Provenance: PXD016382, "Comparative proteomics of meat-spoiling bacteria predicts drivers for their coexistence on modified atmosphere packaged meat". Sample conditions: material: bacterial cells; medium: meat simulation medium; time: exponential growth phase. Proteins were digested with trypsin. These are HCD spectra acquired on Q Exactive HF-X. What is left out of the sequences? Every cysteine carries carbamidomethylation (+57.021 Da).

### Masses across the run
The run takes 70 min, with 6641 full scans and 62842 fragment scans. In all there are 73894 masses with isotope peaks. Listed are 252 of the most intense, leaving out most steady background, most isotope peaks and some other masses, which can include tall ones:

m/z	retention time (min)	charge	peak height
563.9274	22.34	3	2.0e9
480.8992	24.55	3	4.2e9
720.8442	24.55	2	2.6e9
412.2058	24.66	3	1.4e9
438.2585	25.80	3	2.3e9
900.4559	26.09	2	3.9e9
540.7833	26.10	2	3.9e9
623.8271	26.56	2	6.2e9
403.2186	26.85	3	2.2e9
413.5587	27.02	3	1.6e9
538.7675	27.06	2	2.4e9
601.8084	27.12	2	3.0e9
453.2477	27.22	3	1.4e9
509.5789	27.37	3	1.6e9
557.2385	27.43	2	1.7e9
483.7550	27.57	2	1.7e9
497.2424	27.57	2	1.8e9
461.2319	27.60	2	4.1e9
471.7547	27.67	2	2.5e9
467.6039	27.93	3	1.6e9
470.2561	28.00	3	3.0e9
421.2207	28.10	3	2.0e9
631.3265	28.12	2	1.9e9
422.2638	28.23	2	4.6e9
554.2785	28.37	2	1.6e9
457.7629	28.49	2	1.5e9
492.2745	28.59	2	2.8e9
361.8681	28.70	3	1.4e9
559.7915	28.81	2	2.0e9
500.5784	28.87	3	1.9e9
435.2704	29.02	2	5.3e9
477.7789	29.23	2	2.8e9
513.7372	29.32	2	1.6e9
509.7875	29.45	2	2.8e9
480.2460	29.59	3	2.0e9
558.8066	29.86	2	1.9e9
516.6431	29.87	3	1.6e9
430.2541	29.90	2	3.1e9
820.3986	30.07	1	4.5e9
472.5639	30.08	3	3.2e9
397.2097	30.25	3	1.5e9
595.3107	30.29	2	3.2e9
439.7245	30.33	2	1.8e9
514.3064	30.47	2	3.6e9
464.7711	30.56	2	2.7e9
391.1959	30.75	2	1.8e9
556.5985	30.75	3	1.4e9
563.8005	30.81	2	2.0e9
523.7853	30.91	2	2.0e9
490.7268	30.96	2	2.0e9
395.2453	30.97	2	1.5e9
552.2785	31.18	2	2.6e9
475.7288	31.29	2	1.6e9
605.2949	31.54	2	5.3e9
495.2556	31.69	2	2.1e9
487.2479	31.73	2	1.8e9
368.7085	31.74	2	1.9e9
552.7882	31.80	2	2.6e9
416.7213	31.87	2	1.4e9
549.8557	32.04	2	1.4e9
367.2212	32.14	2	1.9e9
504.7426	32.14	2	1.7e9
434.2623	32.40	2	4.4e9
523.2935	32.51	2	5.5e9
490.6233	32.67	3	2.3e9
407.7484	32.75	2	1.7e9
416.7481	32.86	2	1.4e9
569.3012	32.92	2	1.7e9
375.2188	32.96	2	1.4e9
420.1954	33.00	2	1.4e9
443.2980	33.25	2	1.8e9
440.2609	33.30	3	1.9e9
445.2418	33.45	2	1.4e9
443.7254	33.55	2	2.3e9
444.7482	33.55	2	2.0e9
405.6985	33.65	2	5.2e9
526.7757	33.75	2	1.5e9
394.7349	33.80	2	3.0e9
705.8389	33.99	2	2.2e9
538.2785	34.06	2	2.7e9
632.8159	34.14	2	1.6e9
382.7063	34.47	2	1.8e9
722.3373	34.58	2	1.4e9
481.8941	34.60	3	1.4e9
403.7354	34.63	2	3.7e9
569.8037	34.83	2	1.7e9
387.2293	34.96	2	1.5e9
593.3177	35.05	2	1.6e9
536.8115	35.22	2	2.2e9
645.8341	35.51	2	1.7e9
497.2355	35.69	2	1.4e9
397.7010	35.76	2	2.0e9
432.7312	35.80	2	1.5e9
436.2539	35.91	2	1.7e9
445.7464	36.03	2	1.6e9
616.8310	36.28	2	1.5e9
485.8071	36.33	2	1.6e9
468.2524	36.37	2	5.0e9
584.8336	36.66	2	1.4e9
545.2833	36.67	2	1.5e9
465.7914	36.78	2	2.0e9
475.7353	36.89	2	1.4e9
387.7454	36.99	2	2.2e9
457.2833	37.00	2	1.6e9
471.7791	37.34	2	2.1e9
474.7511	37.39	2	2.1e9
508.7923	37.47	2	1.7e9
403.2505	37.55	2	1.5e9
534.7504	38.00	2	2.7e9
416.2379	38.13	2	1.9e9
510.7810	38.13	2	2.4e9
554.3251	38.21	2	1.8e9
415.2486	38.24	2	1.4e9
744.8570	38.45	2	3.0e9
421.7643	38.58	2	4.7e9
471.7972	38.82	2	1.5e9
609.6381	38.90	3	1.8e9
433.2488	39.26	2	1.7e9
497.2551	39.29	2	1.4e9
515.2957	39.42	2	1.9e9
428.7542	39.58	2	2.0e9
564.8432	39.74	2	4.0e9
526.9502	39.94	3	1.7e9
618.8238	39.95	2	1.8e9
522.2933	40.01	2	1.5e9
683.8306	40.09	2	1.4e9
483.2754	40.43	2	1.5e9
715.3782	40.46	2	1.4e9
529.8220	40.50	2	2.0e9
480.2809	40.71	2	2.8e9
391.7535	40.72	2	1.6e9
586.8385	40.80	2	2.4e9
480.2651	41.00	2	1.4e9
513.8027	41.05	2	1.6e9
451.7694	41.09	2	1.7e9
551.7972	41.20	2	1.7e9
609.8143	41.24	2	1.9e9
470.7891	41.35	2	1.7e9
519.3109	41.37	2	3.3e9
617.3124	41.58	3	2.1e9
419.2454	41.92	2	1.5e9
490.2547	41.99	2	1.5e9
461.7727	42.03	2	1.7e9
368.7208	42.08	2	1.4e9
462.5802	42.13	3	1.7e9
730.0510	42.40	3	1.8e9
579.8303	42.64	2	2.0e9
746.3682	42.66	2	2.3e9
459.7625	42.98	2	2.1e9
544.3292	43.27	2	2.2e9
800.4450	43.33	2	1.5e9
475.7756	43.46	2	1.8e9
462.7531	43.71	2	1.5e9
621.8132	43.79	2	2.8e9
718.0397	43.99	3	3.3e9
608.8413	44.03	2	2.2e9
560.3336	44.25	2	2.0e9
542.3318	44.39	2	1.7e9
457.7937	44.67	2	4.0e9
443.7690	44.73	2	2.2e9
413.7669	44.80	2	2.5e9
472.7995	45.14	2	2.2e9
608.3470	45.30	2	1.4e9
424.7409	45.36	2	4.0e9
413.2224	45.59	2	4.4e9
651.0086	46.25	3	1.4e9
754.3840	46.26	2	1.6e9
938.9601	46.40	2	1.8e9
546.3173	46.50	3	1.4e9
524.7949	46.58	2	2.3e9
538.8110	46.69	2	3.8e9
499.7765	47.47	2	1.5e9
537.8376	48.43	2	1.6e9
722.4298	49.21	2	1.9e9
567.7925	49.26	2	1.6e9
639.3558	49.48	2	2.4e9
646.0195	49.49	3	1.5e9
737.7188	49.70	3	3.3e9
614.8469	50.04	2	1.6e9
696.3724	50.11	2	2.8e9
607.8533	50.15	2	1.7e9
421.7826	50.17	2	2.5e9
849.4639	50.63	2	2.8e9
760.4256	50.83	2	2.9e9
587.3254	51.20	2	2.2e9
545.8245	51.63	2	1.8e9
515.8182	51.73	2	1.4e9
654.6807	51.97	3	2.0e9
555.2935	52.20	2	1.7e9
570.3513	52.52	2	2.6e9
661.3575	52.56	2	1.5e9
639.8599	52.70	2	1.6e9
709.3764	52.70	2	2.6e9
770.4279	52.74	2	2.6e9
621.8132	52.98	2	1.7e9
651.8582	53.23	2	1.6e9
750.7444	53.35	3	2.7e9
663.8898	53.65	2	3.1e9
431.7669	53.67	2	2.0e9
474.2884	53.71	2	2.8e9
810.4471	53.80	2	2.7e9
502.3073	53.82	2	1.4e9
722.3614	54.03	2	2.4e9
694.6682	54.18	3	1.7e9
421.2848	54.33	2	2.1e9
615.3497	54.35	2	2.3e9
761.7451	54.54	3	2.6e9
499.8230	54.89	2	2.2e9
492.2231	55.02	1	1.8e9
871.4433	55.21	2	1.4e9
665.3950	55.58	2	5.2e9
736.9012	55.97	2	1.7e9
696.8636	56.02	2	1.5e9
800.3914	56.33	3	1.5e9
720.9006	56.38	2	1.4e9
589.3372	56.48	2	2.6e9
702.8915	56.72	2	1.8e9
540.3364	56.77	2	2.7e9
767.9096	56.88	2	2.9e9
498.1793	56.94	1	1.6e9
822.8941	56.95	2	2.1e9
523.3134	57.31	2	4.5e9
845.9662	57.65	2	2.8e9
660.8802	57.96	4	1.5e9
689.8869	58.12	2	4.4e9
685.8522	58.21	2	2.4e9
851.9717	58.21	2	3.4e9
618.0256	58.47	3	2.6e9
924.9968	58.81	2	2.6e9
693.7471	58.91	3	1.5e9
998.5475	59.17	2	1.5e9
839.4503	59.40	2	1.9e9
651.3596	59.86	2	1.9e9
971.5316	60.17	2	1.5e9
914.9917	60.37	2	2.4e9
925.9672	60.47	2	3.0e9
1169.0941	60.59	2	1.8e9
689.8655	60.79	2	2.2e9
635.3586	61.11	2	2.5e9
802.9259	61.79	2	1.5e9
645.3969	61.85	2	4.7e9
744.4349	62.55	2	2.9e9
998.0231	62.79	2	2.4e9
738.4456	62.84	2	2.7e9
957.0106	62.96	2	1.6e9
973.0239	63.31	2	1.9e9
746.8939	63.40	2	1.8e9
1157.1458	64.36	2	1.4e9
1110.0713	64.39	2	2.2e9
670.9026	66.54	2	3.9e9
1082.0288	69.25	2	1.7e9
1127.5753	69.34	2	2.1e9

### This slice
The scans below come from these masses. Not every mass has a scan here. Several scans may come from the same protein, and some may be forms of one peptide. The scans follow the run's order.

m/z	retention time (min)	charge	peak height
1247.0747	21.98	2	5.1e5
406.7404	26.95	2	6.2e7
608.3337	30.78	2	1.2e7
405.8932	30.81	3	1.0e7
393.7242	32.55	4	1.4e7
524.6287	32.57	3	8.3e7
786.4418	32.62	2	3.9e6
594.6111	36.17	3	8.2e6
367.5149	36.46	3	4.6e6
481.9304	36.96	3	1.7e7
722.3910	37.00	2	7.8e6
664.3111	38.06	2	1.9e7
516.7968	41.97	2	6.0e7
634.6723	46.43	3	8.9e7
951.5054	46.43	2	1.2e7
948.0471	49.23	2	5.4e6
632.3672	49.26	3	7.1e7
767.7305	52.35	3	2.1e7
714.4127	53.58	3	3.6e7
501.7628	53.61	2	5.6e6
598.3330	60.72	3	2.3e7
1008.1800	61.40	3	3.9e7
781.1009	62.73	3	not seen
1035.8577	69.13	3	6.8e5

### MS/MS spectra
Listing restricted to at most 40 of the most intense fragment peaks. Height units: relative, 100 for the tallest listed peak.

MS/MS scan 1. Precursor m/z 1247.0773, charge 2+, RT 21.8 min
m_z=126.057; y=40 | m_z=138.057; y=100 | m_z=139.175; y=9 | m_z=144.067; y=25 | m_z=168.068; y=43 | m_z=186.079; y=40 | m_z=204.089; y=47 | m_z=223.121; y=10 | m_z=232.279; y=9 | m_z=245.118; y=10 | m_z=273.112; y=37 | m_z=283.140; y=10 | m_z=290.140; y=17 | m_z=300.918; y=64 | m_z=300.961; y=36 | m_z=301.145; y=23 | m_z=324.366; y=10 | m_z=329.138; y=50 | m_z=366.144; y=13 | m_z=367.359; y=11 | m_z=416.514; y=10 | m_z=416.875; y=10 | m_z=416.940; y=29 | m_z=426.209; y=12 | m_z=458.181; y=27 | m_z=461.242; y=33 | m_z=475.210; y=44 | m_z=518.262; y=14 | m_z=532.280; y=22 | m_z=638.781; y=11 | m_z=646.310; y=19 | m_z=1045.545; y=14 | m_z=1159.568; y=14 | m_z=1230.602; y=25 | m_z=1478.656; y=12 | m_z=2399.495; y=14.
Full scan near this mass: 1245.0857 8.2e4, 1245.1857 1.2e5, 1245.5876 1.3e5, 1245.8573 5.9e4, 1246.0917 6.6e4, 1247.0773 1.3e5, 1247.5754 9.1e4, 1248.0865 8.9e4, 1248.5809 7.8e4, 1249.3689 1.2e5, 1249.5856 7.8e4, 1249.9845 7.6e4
Assignments: no assignments
Proposed sequence: unassigned

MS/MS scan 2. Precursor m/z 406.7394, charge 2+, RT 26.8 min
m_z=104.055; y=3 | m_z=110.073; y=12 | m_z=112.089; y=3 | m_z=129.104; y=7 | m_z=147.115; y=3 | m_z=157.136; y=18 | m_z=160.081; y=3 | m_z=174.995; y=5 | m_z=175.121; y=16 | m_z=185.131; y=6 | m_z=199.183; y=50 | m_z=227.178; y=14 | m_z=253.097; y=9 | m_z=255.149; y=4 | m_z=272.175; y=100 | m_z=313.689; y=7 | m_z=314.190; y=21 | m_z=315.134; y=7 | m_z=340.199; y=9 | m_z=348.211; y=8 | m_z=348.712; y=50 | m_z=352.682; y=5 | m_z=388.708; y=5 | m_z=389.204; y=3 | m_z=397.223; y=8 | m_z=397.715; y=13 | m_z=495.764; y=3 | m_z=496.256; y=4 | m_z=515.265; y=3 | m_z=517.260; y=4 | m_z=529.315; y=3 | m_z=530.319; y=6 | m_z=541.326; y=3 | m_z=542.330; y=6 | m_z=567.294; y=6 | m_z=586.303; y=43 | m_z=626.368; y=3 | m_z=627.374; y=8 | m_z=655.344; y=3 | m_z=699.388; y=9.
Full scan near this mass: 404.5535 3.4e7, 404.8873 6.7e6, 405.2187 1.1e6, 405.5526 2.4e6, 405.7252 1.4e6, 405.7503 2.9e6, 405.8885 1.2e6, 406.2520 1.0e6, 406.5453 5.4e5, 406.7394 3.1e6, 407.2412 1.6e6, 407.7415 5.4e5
Assignments: 175.121 is y1 +R, 272.175 is y2 +P, 515.265 is y4 +QD, 586.303 is y5 +A, 699.388 is y6 +I, 227.178 is b2 +II, 255.149 is y2-NH3, 199.183 is a2, 157.136 is int. IA-CO, 185.131 is int. IA, 315.134 is int. AQD, 112.089 is imm R-NH3
Proposed sequence: IIAQDPR
Conf.: very strong

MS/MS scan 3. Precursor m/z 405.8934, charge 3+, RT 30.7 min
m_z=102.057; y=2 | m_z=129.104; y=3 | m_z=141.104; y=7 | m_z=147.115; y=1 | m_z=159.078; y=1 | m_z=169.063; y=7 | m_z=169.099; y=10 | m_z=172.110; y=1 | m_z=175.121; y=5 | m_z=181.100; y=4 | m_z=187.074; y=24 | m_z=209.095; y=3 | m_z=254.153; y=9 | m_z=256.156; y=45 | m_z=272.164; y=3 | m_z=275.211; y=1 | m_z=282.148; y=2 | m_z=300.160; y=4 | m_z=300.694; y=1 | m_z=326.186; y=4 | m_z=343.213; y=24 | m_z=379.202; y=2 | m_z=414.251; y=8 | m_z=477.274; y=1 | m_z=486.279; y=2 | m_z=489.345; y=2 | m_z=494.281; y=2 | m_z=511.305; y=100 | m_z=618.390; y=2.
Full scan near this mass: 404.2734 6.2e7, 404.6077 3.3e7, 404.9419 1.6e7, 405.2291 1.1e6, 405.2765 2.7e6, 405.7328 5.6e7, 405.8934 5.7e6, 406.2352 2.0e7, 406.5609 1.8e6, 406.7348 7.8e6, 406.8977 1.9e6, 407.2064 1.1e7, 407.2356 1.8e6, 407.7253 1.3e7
Assignments: 147.115 is y1 +K, 275.211 is y2 +K, 489.345 is y4 +TI, 618.390 is y5 +E, 300.694 is y5-H2O^2, 486.279 is y8-H2O^2, 209.095 is b2-H2O, 102.057 is a1
Proposed sequence: EPEEIETIKK
Conf.: strong

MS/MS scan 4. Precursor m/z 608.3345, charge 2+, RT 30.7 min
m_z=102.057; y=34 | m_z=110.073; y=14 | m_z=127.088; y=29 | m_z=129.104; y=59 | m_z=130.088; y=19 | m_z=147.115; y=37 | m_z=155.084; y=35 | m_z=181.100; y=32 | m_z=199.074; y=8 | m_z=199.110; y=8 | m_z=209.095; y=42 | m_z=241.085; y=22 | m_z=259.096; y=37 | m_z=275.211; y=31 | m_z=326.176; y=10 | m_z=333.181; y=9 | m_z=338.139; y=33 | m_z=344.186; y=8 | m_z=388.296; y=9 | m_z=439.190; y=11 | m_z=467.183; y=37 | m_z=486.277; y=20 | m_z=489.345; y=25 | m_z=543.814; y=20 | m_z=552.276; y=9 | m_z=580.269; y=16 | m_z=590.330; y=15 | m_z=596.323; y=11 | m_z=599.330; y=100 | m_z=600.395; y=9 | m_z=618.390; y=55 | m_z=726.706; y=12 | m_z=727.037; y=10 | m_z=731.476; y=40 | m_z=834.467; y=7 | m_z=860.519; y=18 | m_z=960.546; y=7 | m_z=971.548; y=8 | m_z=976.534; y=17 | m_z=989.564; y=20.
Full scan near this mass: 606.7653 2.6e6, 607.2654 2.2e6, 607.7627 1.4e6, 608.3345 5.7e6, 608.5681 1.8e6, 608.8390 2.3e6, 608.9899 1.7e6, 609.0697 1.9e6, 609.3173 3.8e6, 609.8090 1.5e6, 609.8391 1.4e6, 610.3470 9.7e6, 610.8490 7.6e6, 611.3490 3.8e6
Same neutral mass as scan 3, at another charge and at about the same time. Recurring here: scan 3's y1, y2, y4 and y5.
Assignments: 147.115 is y1 +K, 275.211 is y2 +K, 388.296 is y3 +I, 489.345 is y4 +T, 618.390 is y5 +E, 731.476 is y6 +I, 860.519 is y7 +E, 989.564 is y8 +E, 543.814 is y9^2 +P, 129.104 is y1-H2O, 130.088 is y1-NH3, 971.548 is y8-H2O, 486.277 is y8-H2O^2, 209.095 is b2-H2O, 338.139 is b3-H2O, 467.183 is b4-H2O, 580.269 is b5-H2O, 102.057 is a1, 199.110 is a2, 599.330 is precursor-H2O^2, 241.085 is int. EE-H2O, 259.096 is int. EE, 326.176 is int. IET-H2O, 344.186 is int. IET
Proposed sequence: EPEEIETIKK
Conf.: very strong

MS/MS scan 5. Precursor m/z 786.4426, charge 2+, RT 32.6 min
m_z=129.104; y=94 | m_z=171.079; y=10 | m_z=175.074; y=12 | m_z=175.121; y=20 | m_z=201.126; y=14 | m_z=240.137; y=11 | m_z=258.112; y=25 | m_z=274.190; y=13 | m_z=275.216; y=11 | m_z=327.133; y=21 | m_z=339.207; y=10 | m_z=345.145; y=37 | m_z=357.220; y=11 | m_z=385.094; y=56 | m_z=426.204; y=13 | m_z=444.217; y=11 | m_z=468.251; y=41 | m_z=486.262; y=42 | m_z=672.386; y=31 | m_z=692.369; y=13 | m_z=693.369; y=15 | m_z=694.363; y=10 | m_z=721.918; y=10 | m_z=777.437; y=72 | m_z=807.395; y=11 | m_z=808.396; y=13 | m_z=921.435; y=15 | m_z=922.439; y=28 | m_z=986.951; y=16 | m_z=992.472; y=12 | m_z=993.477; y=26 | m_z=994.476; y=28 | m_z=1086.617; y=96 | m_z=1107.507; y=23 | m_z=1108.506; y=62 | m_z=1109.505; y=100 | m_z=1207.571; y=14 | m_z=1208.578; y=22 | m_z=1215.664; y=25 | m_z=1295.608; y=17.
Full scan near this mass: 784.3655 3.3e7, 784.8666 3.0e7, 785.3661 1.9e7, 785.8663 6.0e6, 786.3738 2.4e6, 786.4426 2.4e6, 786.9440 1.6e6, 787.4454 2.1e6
Assignments: 275.216 is y2 +KK, 1086.617 is y9, 1215.664 is y10 +E, 672.386 is y11^2 +K, 721.918 is y12^2 +V, 357.220 is b3 +EVK, 486.262 is b4 +E, 129.104 is y1-H2O, 339.207 is b3-H2O, 468.251 is b4-H2O, 201.126 is a2, 777.437 is precursor-H2O^2
Proposed sequence: EVKEPEEIETIKK
Conf.: strong

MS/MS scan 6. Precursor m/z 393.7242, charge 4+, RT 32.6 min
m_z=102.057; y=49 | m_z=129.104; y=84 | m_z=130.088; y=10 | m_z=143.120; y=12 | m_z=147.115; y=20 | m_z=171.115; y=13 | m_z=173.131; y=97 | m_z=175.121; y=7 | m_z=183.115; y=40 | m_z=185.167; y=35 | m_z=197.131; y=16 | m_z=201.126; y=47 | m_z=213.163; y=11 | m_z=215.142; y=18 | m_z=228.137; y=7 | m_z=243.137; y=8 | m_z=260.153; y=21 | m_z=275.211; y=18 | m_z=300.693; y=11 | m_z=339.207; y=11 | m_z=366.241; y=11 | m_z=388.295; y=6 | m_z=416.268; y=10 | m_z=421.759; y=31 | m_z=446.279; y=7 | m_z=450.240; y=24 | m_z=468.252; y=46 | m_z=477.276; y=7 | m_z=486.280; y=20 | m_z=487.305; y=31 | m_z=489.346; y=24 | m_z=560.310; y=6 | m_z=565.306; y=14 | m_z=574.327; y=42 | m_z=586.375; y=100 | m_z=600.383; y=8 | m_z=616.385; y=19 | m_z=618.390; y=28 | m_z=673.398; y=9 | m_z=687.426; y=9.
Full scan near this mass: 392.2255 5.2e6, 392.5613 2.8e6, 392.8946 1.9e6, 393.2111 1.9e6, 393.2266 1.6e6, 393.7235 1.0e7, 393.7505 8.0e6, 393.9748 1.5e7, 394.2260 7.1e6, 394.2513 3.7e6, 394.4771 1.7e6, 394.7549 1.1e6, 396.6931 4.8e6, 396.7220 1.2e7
Relative to scan 3, this peptide measures about 356.21 Da heavier. The peaks in common include scan 3's y1, y2, y4 and y5.
Assignments: 147.115 is y1 +K, 275.211 is y2 +K, 388.295 is y3 +I, 489.346 is y4 +T, 618.390 is y5 +E, 366.241 is y6^2 +I, 129.104 is y1-H2O, 130.088 is y1-NH3, 600.383 is y5-H2O, 300.693 is y5-H2O^2, 421.759 is y7-H2O^2, 486.280 is y8-H2O^2, 339.207 is b3-H2O, 468.252 is b4-H2O, 565.306 is b5-H2O, 102.057 is a1, 201.126 is a2
Proposed sequence: EVKEPEEIETIKK
Conf.: very strong

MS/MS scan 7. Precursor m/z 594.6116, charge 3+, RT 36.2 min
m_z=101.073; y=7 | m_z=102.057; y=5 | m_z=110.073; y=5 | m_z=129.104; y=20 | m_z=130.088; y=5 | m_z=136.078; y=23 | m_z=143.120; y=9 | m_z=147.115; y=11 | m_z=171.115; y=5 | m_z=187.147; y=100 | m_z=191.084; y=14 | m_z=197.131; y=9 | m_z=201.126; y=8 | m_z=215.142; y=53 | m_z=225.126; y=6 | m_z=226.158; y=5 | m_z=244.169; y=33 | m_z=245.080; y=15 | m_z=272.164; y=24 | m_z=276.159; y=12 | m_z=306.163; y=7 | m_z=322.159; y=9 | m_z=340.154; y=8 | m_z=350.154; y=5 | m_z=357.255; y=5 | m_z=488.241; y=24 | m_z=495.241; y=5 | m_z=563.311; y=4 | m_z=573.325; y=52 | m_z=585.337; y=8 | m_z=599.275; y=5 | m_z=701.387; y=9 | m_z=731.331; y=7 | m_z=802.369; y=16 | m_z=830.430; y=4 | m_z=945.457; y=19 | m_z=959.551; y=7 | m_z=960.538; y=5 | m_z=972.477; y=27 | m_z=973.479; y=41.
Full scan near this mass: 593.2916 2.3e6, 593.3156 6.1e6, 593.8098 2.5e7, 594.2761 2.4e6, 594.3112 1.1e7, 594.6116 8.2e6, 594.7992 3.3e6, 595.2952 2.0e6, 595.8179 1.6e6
Assignments: no assignments
Proposed sequence: no confident match

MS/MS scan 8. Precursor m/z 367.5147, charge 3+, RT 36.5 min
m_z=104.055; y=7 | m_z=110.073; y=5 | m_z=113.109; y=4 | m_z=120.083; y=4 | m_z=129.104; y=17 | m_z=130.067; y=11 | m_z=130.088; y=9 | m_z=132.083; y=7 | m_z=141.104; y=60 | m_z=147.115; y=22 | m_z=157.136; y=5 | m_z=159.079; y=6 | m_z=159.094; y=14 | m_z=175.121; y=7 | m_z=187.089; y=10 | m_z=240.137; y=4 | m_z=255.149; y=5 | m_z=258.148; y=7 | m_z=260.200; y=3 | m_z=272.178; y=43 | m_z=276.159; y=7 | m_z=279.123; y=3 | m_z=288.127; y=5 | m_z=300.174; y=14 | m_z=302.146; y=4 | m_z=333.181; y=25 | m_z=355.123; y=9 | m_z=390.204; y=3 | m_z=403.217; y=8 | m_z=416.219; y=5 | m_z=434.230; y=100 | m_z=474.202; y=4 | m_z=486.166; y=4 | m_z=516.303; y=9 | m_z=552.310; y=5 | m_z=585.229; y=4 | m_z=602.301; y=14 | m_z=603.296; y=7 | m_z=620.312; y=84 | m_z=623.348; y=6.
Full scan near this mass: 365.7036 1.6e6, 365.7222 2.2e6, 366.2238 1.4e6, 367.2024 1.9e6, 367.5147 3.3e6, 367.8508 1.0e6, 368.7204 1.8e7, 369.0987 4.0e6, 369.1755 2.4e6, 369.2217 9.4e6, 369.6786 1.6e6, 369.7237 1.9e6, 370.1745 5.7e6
Assignments: 175.121 is y1 +R, 272.178 is y2 +P, 403.217 is y3 +M, 516.303 is y4 +L, 355.123 is b3 +CGH, 486.166 is b4 +M, 585.229 is b5 +V, 255.149 is y2-NH3, 104.055 is imm M, 110.073 is imm H
Proposed sequence: CGHMVLMPR
Conf.: strong

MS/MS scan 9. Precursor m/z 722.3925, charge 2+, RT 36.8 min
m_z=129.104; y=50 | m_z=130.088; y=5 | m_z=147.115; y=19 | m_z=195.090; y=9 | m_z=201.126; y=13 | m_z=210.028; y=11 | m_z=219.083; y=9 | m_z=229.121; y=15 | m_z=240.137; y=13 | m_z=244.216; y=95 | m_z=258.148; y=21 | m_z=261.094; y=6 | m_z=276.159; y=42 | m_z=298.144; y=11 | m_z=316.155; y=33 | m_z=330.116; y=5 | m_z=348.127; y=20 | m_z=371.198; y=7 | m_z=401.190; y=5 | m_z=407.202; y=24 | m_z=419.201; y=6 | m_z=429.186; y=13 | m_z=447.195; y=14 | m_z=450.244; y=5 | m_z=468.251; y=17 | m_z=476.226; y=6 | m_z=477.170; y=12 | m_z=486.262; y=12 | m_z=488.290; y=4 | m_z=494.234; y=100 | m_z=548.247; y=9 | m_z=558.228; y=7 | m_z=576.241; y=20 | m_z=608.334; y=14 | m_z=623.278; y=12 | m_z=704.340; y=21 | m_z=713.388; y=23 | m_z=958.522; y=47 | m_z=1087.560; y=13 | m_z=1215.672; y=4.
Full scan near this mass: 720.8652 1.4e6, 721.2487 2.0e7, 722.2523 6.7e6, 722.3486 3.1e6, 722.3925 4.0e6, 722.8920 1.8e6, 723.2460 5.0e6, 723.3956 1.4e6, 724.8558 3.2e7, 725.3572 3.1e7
Against scan 5, the neutral mass is about 128.10 Da lighter. The peaks in common include scan 5's b4. Shifted by that mass, divided by the ion's charge: that scan's b3 to 229.121 (b2 here), y2 to 147.115 (y1 here), y9 to 958.522 (y8 here), y10 to 1087.560 (y9 here), y11^2 to 608.334 (y10^2 here).
Assignments: 147.115 is y1 +K, 958.522 is y8, 1087.560 is y9 +E, 1215.672 is y10 +K, 608.334 is y10^2, 229.121 is b2 +EV, 486.262 is b4 +KE, 129.104 is y1-H2O, 130.088 is y1-NH3, 468.251 is b4-H2O, 201.126 is a2, 713.388 is precursor-H2O^2
Proposed sequence: EVKEPEEIETIK
Conf.: strong

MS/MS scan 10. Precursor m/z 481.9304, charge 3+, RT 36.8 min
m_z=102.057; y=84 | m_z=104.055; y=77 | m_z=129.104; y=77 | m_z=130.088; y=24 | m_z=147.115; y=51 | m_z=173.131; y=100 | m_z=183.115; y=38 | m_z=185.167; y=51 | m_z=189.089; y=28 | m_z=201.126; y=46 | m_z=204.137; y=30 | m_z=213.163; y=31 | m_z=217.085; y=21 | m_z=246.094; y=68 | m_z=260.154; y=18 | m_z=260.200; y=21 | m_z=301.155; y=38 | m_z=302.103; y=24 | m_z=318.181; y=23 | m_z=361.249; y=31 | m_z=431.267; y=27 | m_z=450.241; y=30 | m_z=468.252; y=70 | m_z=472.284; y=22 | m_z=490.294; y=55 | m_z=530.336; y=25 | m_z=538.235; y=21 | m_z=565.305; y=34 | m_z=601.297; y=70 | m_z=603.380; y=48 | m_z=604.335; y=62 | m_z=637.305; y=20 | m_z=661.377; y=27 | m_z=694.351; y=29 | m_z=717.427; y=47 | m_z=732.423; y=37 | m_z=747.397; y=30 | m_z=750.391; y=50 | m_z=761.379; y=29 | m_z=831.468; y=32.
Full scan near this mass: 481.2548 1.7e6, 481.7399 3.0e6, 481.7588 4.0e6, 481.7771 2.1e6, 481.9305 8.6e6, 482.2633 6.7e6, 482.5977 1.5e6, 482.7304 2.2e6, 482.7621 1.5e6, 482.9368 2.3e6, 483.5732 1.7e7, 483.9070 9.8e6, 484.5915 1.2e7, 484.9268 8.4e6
Against scan 6, this peptide measures about 128.10 Da lighter. Recurring here: scan 6's y1. Moved by the same mass: that scan's y3 to 260.200 (y2 here), y4 to 361.249 (y3 here), y5 to 490.294 (y4 here).
Assignments: 147.115 is y1 +K, 260.200 is y2 +I, 361.249 is y3 +T, 490.294 is y4 +E, 603.380 is y5 +I, 732.423 is y6 +E, 129.104 is y1-H2O, 130.088 is y1-NH3, 472.284 is y4-H2O, 468.252 is b4-H2O, 565.305 is b5-H2O, 694.351 is b6-H2O, 102.057 is a1, 201.126 is a2
Proposed sequence: EVKEPEEIETIK
Conf.: very strong

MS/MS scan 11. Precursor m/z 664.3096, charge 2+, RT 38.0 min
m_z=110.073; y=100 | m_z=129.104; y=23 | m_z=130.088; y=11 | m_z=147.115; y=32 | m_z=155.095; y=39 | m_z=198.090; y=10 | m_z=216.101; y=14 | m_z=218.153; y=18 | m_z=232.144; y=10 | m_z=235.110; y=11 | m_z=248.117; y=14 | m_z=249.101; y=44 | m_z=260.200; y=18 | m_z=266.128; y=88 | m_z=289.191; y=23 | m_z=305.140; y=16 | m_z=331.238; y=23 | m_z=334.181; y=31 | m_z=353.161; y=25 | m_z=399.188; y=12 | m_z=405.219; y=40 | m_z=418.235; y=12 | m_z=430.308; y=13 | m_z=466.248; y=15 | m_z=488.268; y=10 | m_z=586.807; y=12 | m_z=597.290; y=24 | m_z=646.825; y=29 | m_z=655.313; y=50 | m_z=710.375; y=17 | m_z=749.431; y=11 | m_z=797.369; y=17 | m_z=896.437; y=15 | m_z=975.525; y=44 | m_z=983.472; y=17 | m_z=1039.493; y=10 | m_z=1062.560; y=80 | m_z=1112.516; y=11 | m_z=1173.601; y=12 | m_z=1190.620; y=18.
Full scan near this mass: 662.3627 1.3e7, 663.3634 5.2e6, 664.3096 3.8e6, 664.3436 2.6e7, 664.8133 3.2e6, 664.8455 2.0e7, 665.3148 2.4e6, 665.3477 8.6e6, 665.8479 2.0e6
Assignments: 232.144 is y2 +GR, 466.248 is y4 +AY, 597.290 is y5 +M, 710.375 is y6 +I, 896.437 is y8 +GE, 983.472 is y9 +S, 1112.516 is y10 +E, 216.101 is b2 +QS, 198.090 is b2-H2O
Proposed sequence: QSESGEIMAYGR
Conf.: strong

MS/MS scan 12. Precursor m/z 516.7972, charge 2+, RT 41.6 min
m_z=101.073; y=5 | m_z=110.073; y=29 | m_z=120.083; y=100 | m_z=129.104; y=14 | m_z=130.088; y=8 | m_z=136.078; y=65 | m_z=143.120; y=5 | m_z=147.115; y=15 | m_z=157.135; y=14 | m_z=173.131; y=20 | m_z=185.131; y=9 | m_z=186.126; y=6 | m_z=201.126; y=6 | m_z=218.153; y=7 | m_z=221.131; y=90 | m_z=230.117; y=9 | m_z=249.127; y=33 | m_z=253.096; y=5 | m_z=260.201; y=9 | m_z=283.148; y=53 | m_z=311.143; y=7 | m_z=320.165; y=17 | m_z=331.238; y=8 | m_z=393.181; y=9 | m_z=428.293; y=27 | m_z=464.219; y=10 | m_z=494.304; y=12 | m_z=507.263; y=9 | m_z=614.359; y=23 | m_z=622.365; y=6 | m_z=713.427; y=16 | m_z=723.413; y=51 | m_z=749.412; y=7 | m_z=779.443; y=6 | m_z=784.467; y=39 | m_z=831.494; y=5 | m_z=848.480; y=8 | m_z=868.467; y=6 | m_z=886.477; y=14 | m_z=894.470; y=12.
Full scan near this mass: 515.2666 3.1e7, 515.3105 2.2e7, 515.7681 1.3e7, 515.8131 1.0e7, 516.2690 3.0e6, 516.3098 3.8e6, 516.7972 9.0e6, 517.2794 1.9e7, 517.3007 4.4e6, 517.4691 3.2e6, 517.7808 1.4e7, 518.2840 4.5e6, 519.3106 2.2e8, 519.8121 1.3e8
Assignments: 147.115 is y1 +K, 218.153 is y2 +A, 331.238 is y3 +I, 428.293 is y4 +P, 614.359 is y6 +GE, 713.427 is y7 +V, 784.467 is y8 +A, 249.127 is b2 +TF, 320.165 is b3 +A, 886.477 is b9, 129.104 is y1-H2O, 130.088 is y1-NH3, 201.126 is y2-NH3, 868.467 is b9-H2O, 221.131 is a2, 157.135 is int. IA-CO, 185.131 is int. IA, 120.083 is imm F
Proposed sequence: TFAVGEPIAK
Conf.: very strong

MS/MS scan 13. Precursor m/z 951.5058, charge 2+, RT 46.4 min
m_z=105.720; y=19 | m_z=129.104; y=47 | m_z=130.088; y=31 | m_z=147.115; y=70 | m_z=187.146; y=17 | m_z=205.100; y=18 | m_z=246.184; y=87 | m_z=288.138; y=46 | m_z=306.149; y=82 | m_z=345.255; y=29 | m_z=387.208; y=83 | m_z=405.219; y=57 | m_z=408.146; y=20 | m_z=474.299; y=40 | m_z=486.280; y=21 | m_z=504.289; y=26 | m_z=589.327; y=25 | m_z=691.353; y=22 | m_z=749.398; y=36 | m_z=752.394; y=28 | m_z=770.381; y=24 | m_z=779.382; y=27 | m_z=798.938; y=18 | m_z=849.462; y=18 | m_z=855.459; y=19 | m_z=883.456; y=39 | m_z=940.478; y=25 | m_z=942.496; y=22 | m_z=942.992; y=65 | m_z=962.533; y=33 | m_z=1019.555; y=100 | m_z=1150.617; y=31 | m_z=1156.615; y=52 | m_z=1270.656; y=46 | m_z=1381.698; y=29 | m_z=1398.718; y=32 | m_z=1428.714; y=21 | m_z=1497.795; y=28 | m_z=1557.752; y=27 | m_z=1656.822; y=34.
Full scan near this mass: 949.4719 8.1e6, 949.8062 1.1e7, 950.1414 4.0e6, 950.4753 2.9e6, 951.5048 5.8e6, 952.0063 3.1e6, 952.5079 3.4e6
Assignments: 147.115 is y1 +K, 246.184 is y2 +V, 345.255 is y3 +V, 474.299 is y4 +E, 589.327 is y5 +D, 752.394 is y6 +Y, 962.533 is y8 +PI, 1019.555 is y9 +G, 1156.615 is y10 +H, 1270.656 is y11 +N, 1398.718 is y12 +Q, 1497.795 is y13 +V, 749.398 is y13^2, 798.938 is y14^2 +V, 849.462 is y15^2 +T, 205.100 is b2 +GF, 306.149 is b3 +T, 405.219 is b4 +V, 504.289 is b5 +V, 883.456 is b8 +QNH, 940.478 is b9 +G, 1150.617 is b11 +PI, 1428.714 is b13 +YD, 1557.752 is b14 +E, 779.382 is b14^2, 1656.822 is b15 +V, 129.104 is y1-H2O, 130.088 is y1-NH3, 1381.698 is y12-NH3, 691.353 is y12-NH3^2, 288.138 is b3-H2O, 387.208 is b4-H2O, 486.280 is b5-H2O, 770.381 is b14-H2O^2, 855.459 is a8, 942.496 is precursor-H2O^2, 942.992 is precursor-NH3^2, 408.146 is int. YDE
Proposed sequence: GFTVVQNHGPIYDEVVK
Conf.: very strong

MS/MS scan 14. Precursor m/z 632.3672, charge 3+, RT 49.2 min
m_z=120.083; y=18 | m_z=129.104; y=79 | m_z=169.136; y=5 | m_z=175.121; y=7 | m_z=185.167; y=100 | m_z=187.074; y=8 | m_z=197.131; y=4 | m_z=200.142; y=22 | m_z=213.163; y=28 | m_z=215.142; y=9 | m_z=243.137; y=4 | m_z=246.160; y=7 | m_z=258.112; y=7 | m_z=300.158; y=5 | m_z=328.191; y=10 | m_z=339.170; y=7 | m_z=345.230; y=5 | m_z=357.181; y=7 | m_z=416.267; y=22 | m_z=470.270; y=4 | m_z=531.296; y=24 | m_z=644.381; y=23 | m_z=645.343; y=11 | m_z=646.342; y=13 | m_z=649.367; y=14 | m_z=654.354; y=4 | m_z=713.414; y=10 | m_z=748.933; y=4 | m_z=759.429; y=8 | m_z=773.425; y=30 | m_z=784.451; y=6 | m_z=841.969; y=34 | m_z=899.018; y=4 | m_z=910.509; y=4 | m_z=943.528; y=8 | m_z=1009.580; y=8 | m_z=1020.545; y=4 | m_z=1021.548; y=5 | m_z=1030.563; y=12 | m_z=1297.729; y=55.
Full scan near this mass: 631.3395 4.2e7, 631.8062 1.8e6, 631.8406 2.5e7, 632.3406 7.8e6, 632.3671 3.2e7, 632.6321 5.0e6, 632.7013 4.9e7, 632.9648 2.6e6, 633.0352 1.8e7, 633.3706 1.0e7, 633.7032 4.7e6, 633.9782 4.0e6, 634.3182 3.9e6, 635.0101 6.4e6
Assignments: 175.121 is y1 +R, 246.160 is y2 +A, 345.230 is y3 +V, 416.267 is y4 +A, 531.296 is y5 +D, 644.381 is y6 +L, 773.425 is y7 +E, 943.528 is y9 +GI, 1030.563 is y10 +S, 1297.729 is y13 +PGI, 649.367 is y13^2, 713.414 is y14^2 +K, 748.933 is y15^2 +A, 784.451 is y16^2 +A, 841.969 is y17^2 +D, 213.163 is b2 +VI, 328.191 is b3 +D, 470.270 is b5 +AA, 1009.580 is b11, 185.167 is a2, 187.074 is int. DA, 200.142 is int. AK, 215.142 is int. IE-CO, 243.137 is int. IE, 258.112 is int. DAA, 300.158 is int. IDA, 357.181 is int. DAVA
Proposed sequence: VIDAAKPGISGIELDAVAR
Conf.: very strong

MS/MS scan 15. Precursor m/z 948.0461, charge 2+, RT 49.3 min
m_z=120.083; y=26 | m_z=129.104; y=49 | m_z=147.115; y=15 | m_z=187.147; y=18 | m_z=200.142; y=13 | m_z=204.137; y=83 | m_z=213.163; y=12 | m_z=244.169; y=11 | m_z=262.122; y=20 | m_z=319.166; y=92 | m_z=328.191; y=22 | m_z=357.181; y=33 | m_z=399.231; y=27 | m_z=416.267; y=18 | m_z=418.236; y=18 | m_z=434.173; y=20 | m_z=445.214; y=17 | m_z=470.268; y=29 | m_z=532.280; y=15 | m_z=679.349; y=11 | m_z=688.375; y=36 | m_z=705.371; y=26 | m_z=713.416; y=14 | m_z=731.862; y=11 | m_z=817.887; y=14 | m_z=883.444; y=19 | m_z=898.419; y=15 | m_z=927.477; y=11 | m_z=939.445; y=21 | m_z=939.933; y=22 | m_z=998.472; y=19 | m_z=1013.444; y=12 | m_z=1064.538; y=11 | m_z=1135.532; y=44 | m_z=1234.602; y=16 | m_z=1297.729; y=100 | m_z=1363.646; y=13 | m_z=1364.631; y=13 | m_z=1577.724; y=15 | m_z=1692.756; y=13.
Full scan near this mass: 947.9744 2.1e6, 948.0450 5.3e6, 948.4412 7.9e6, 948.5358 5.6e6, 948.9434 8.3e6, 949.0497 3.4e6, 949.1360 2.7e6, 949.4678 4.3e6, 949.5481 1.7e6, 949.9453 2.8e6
Same neutral mass as scan 14, at another charge and at about the same time. Recurring here: that scan's b2, b3, b5, y4, y13 and y14^2.
Assignments: 416.267 is y4, 1297.729 is y13, 713.416 is y14^2 +K, 213.163 is b2 +VI, 328.191 is b3 +D, 399.231 is b4 +A, 470.268 is b5 +A, 357.181 is int. DAVA
Proposed sequence: VIDAAKPGISGIELDAVAR
Conf.: strong

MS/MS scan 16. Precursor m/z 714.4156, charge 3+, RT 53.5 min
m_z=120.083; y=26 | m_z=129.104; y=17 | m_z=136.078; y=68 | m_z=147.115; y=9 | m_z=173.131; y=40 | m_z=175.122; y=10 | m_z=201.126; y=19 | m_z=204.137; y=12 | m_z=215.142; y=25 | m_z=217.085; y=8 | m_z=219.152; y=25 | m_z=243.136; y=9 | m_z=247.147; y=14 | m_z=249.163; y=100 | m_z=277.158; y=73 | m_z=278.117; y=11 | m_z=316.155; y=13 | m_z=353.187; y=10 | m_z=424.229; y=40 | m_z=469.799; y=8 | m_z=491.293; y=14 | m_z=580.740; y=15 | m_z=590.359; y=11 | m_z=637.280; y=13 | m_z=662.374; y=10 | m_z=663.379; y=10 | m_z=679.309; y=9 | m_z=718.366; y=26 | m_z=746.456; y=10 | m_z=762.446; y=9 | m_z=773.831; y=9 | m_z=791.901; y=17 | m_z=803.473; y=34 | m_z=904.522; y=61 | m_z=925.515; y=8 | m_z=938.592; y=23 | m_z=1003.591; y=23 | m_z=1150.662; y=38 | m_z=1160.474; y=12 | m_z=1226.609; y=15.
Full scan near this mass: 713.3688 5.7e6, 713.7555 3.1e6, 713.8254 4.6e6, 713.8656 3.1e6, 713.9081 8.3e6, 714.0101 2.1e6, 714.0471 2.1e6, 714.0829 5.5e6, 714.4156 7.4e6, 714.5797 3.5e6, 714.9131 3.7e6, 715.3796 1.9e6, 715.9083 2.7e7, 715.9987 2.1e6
Assignments: no assignments
Proposed sequence: none found

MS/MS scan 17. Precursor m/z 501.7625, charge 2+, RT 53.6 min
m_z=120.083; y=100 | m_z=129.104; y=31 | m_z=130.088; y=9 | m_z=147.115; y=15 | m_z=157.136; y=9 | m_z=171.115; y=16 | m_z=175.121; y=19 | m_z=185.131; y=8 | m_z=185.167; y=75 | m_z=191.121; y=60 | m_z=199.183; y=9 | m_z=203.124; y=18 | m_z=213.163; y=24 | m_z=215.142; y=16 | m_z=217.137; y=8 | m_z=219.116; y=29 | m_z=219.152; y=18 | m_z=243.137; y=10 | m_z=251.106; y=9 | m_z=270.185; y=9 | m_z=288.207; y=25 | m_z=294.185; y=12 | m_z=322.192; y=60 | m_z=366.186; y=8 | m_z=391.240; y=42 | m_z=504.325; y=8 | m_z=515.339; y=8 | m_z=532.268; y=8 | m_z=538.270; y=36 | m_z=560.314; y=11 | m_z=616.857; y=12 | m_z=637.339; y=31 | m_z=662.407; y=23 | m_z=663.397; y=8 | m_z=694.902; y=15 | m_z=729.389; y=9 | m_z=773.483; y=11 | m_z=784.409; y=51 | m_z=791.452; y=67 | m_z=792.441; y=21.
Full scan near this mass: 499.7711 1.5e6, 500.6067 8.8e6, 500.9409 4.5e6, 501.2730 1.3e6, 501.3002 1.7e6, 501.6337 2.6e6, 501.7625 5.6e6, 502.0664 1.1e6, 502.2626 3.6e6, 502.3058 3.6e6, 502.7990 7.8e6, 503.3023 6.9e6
Assignments: 175.121 is y1 +R, 322.192 is y2 +F, 538.270 is y4 +TD, 637.339 is y5 +V, 784.409 is y6 +F, 219.116 is b2 +AF, 366.186 is b3 +F, 191.121 is a2, 120.083 is imm F
Proposed sequence: AFFVTDFR
Conf.: very strong

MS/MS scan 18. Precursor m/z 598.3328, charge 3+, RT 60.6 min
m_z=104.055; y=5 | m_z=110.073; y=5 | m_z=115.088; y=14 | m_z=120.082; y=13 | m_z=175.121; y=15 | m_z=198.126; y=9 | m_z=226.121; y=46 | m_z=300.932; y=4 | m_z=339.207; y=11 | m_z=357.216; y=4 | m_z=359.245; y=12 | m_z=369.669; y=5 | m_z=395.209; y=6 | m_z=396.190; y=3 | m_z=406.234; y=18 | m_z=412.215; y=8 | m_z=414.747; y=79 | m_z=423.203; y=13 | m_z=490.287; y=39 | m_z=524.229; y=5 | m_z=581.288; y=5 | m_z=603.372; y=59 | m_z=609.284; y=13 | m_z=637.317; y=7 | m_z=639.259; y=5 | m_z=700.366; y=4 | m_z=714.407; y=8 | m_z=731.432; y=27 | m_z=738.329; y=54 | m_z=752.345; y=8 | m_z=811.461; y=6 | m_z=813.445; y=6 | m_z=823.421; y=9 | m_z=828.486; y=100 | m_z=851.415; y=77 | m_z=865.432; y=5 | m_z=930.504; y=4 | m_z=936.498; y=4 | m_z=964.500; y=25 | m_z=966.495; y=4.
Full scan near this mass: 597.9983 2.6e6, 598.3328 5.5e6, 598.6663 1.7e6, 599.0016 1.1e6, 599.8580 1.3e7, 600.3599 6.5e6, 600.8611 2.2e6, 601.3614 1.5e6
Assignments: no assignments
Proposed sequence: no peptide assigned

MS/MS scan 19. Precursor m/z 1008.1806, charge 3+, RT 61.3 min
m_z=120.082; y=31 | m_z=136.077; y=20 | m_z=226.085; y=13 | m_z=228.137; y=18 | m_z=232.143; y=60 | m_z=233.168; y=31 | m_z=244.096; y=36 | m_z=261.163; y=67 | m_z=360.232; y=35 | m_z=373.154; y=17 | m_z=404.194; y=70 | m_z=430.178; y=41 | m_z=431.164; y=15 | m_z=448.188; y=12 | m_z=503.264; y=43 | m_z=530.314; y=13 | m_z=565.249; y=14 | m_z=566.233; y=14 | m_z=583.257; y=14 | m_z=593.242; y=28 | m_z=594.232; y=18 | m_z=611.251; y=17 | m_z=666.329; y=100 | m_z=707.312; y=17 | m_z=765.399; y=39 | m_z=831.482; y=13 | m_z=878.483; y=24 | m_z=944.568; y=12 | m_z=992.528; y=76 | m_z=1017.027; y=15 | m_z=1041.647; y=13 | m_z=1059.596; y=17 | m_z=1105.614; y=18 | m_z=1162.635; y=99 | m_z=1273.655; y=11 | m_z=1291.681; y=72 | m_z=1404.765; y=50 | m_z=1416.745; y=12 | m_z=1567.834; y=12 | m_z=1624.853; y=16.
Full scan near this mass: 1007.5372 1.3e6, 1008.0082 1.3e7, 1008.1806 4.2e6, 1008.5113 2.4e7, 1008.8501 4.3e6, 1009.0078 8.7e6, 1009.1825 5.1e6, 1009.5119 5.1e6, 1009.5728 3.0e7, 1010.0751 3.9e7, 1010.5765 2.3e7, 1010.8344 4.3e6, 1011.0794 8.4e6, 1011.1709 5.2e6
Assignments: 530.314 is y4, 831.482 is y7 +TSL, 944.568 is y8 +L, 1059.596 is y9 +D, 1416.745 is y12 +DEL, 1017.027 is y17^2, 261.163 is b2 +IF, 360.232 is b3 +V, 233.168 is a2, 120.082 is imm F, 136.077 is imm Y
Proposed sequence: IFVVEQNCPYQDIDELDLTSLHVFK
Conf.: strong
Probably co-isolated: ENFGYLEGINLVYVGDGR, charge 2, m/z 1008.01; its peaks: 232.143 is y2, 244.096 is b2, 404.194 is y4, 448.188 is b4, 503.264 is y5, 611.251 is b5, 666.329 is y6, 765.399 is y7, 878.483 is y8, 992.528 is y9, 1105.614 is y10, 1162.635 is y11, 1291.681 is y12, 1404.765 is y13, 1567.834 is y14, 1624.853 is y15

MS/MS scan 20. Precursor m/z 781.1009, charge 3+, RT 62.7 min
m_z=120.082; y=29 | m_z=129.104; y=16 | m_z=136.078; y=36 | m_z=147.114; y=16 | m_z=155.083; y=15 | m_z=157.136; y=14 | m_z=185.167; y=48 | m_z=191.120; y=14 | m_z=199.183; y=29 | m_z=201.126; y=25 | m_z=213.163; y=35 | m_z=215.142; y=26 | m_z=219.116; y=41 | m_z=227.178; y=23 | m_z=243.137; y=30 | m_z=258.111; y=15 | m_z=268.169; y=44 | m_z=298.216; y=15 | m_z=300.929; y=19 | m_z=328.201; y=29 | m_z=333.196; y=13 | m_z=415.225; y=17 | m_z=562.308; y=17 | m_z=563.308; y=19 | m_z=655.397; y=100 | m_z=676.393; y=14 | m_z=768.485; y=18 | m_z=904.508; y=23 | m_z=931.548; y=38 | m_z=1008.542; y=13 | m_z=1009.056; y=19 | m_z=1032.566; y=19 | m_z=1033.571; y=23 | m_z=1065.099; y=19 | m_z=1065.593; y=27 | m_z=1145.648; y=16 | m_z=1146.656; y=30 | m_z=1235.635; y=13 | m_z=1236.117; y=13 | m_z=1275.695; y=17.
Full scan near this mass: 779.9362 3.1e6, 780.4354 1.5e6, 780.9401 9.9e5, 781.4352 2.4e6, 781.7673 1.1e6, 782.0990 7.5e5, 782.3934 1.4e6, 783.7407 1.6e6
Assignments: 655.397 is y7, 328.201 is y7^2, 768.485 is y8 +L, 931.548 is y9 +Y, 219.116 is b2 +AF, 191.120 is a2, 268.169 is int. PGI, 120.082 is imm F, 136.078 is imm Y
Proposed sequence: AFVPGNVITDEPGIYLPGIGGVR
Conf.: weak

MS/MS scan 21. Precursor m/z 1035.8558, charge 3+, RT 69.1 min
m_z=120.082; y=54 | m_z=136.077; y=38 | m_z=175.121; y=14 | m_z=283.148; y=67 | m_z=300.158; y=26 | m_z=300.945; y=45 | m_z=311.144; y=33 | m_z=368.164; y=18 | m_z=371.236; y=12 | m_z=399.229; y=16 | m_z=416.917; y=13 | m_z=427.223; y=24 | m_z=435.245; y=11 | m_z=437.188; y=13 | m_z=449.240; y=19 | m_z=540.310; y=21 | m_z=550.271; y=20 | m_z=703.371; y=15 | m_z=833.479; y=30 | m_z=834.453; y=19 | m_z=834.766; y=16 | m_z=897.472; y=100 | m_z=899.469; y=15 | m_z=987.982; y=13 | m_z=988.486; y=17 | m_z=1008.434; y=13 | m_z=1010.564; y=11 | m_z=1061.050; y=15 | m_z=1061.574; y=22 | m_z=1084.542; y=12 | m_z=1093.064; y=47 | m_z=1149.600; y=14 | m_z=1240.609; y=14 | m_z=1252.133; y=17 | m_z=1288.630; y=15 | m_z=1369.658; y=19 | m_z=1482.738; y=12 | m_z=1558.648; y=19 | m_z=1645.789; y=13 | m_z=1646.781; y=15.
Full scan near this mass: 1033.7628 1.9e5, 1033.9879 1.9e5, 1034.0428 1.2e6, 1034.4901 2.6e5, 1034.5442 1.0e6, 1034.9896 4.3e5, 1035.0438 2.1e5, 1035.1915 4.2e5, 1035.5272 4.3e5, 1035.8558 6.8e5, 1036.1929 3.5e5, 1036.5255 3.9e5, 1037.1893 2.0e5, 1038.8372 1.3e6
Assignments: 175.121 is y1 +R, 435.245 is y3 +M(ox)L, 550.271 is y4 +D, 897.472 is y7 +PHI, 449.240 is y7^2, 1010.564 is y8 +I, 1240.609 is y10 +DD, 1369.658 is y11 +E, 1482.738 is y12 +L, 1645.789 is y13 +Y, 987.982 is y16^2 +SEI, 1093.064 is y18^2 +PI, 1149.600 is y19^2 +L, 311.144 is b2 +FY, 368.164 is b3 +G, 1084.542 is y18-NH3^2, 437.188 is b4-H2O, 283.148 is a2, 427.223 is int. PISE, 540.310 is int. PISEI, 703.371 is int. PISEIY, 120.082 is imm F, 136.077 is imm Y, 988.486 is y16^2 iso1, 1646.781 is y13 iso1
Proposed sequence: FYGSFGFLPISEIYLEDDIPHIDM(ox)LR with an M+2 precursor
Conf.: very strong

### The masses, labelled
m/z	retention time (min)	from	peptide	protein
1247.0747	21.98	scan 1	unassigned	-
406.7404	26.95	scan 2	IIAQDPR	GNAT family N-acetyltransferase (A0AAW9JS96)
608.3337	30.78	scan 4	EPEEIETIKK	Xaa-Pro peptidase family protein (A0AAW9JXH0)
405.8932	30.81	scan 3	EPEEIETIKK	Xaa-Pro peptidase family protein (A0AAW9JXH0)
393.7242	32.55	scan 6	EVKEPEEIETIKK	Xaa-Pro peptidase family protein (A0AAW9JXH0)
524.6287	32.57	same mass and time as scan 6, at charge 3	EVKEPEEIETIKK	Xaa-Pro peptidase family protein (A0AAW9JXH0)
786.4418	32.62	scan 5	EVKEPEEIETIKK	Xaa-Pro peptidase family protein (A0AAW9JXH0)
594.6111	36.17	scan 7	unassigned	-
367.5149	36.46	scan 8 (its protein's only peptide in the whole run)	CGHMVLMPR	DUF951 domain-containing protein (A0AAW9K5V9) (rests on one peptide)
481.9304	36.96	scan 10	EVKEPEEIETIK	Xaa-Pro peptidase family protein (A0AAW9JXH0)
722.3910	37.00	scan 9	EVKEPEEIETIK	Xaa-Pro peptidase family protein (A0AAW9JXH0)
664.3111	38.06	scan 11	QSESGEIMAYGR	GNAT family N-acetyltransferase (A0AAW9JS96)
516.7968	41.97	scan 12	TFAVGEPIAK	Xaa-Pro peptidase family protein (A0AAW9JXH0)
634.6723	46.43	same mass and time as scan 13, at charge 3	GFTVVQNHGPIYDEVVK	Xaa-Pro peptidase family protein (A0AAW9JXH0)
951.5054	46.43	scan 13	GFTVVQNHGPIYDEVVK	Xaa-Pro peptidase family protein (A0AAW9JXH0)
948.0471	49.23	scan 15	VIDAAKPGISGIELDAVAR	Xaa-Pro peptidase family protein (A0AAW9JXH0)
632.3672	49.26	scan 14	VIDAAKPGISGIELDAVAR	Xaa-Pro peptidase family protein (A0AAW9JXH0)
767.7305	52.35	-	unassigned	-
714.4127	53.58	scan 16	unassigned	-
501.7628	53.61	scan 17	AFFVTDFR	Xaa-Pro peptidase family protein (A0AAW9JXH0)
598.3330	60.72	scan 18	unassigned	-
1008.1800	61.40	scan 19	IFVVEQNCPYQDIDELDLTSLHVFK	GNAT family N-acetyltransferase (A0AAW9JS96)
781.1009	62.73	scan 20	AFVPGNVITDEPGIYLPGIGGVR (uncertain)	Xaa-Pro peptidase family protein (A0AAW9JXH0), if the peptide is right
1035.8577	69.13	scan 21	FYGSFGFLPISEIYLEDDIPHIDM(ox)LR with an M+2 precursor	GNAT family N-acetyltransferase (A0AAW9JS96)

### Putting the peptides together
- Scans 2, 11, 19 and 21: 4 peptides of GNAT family N-acetyltransferase (RAK27_05800, A0AAW9JS96). These scans cover residues 26-69 and 118-143 of its 145 residues.
- Scans 3, 4, 5, 6, 9, 10, 12, 13, 14, 15 and 17: 7 peptides of Xaa-Pro peptidase family protein (RAK27_06660, A0AAW9JXH0). These scans cover residues 47-54, 65-81, 128-140, 229-238 and 253-271 of its 355 residues. Scan 20 may belong here too.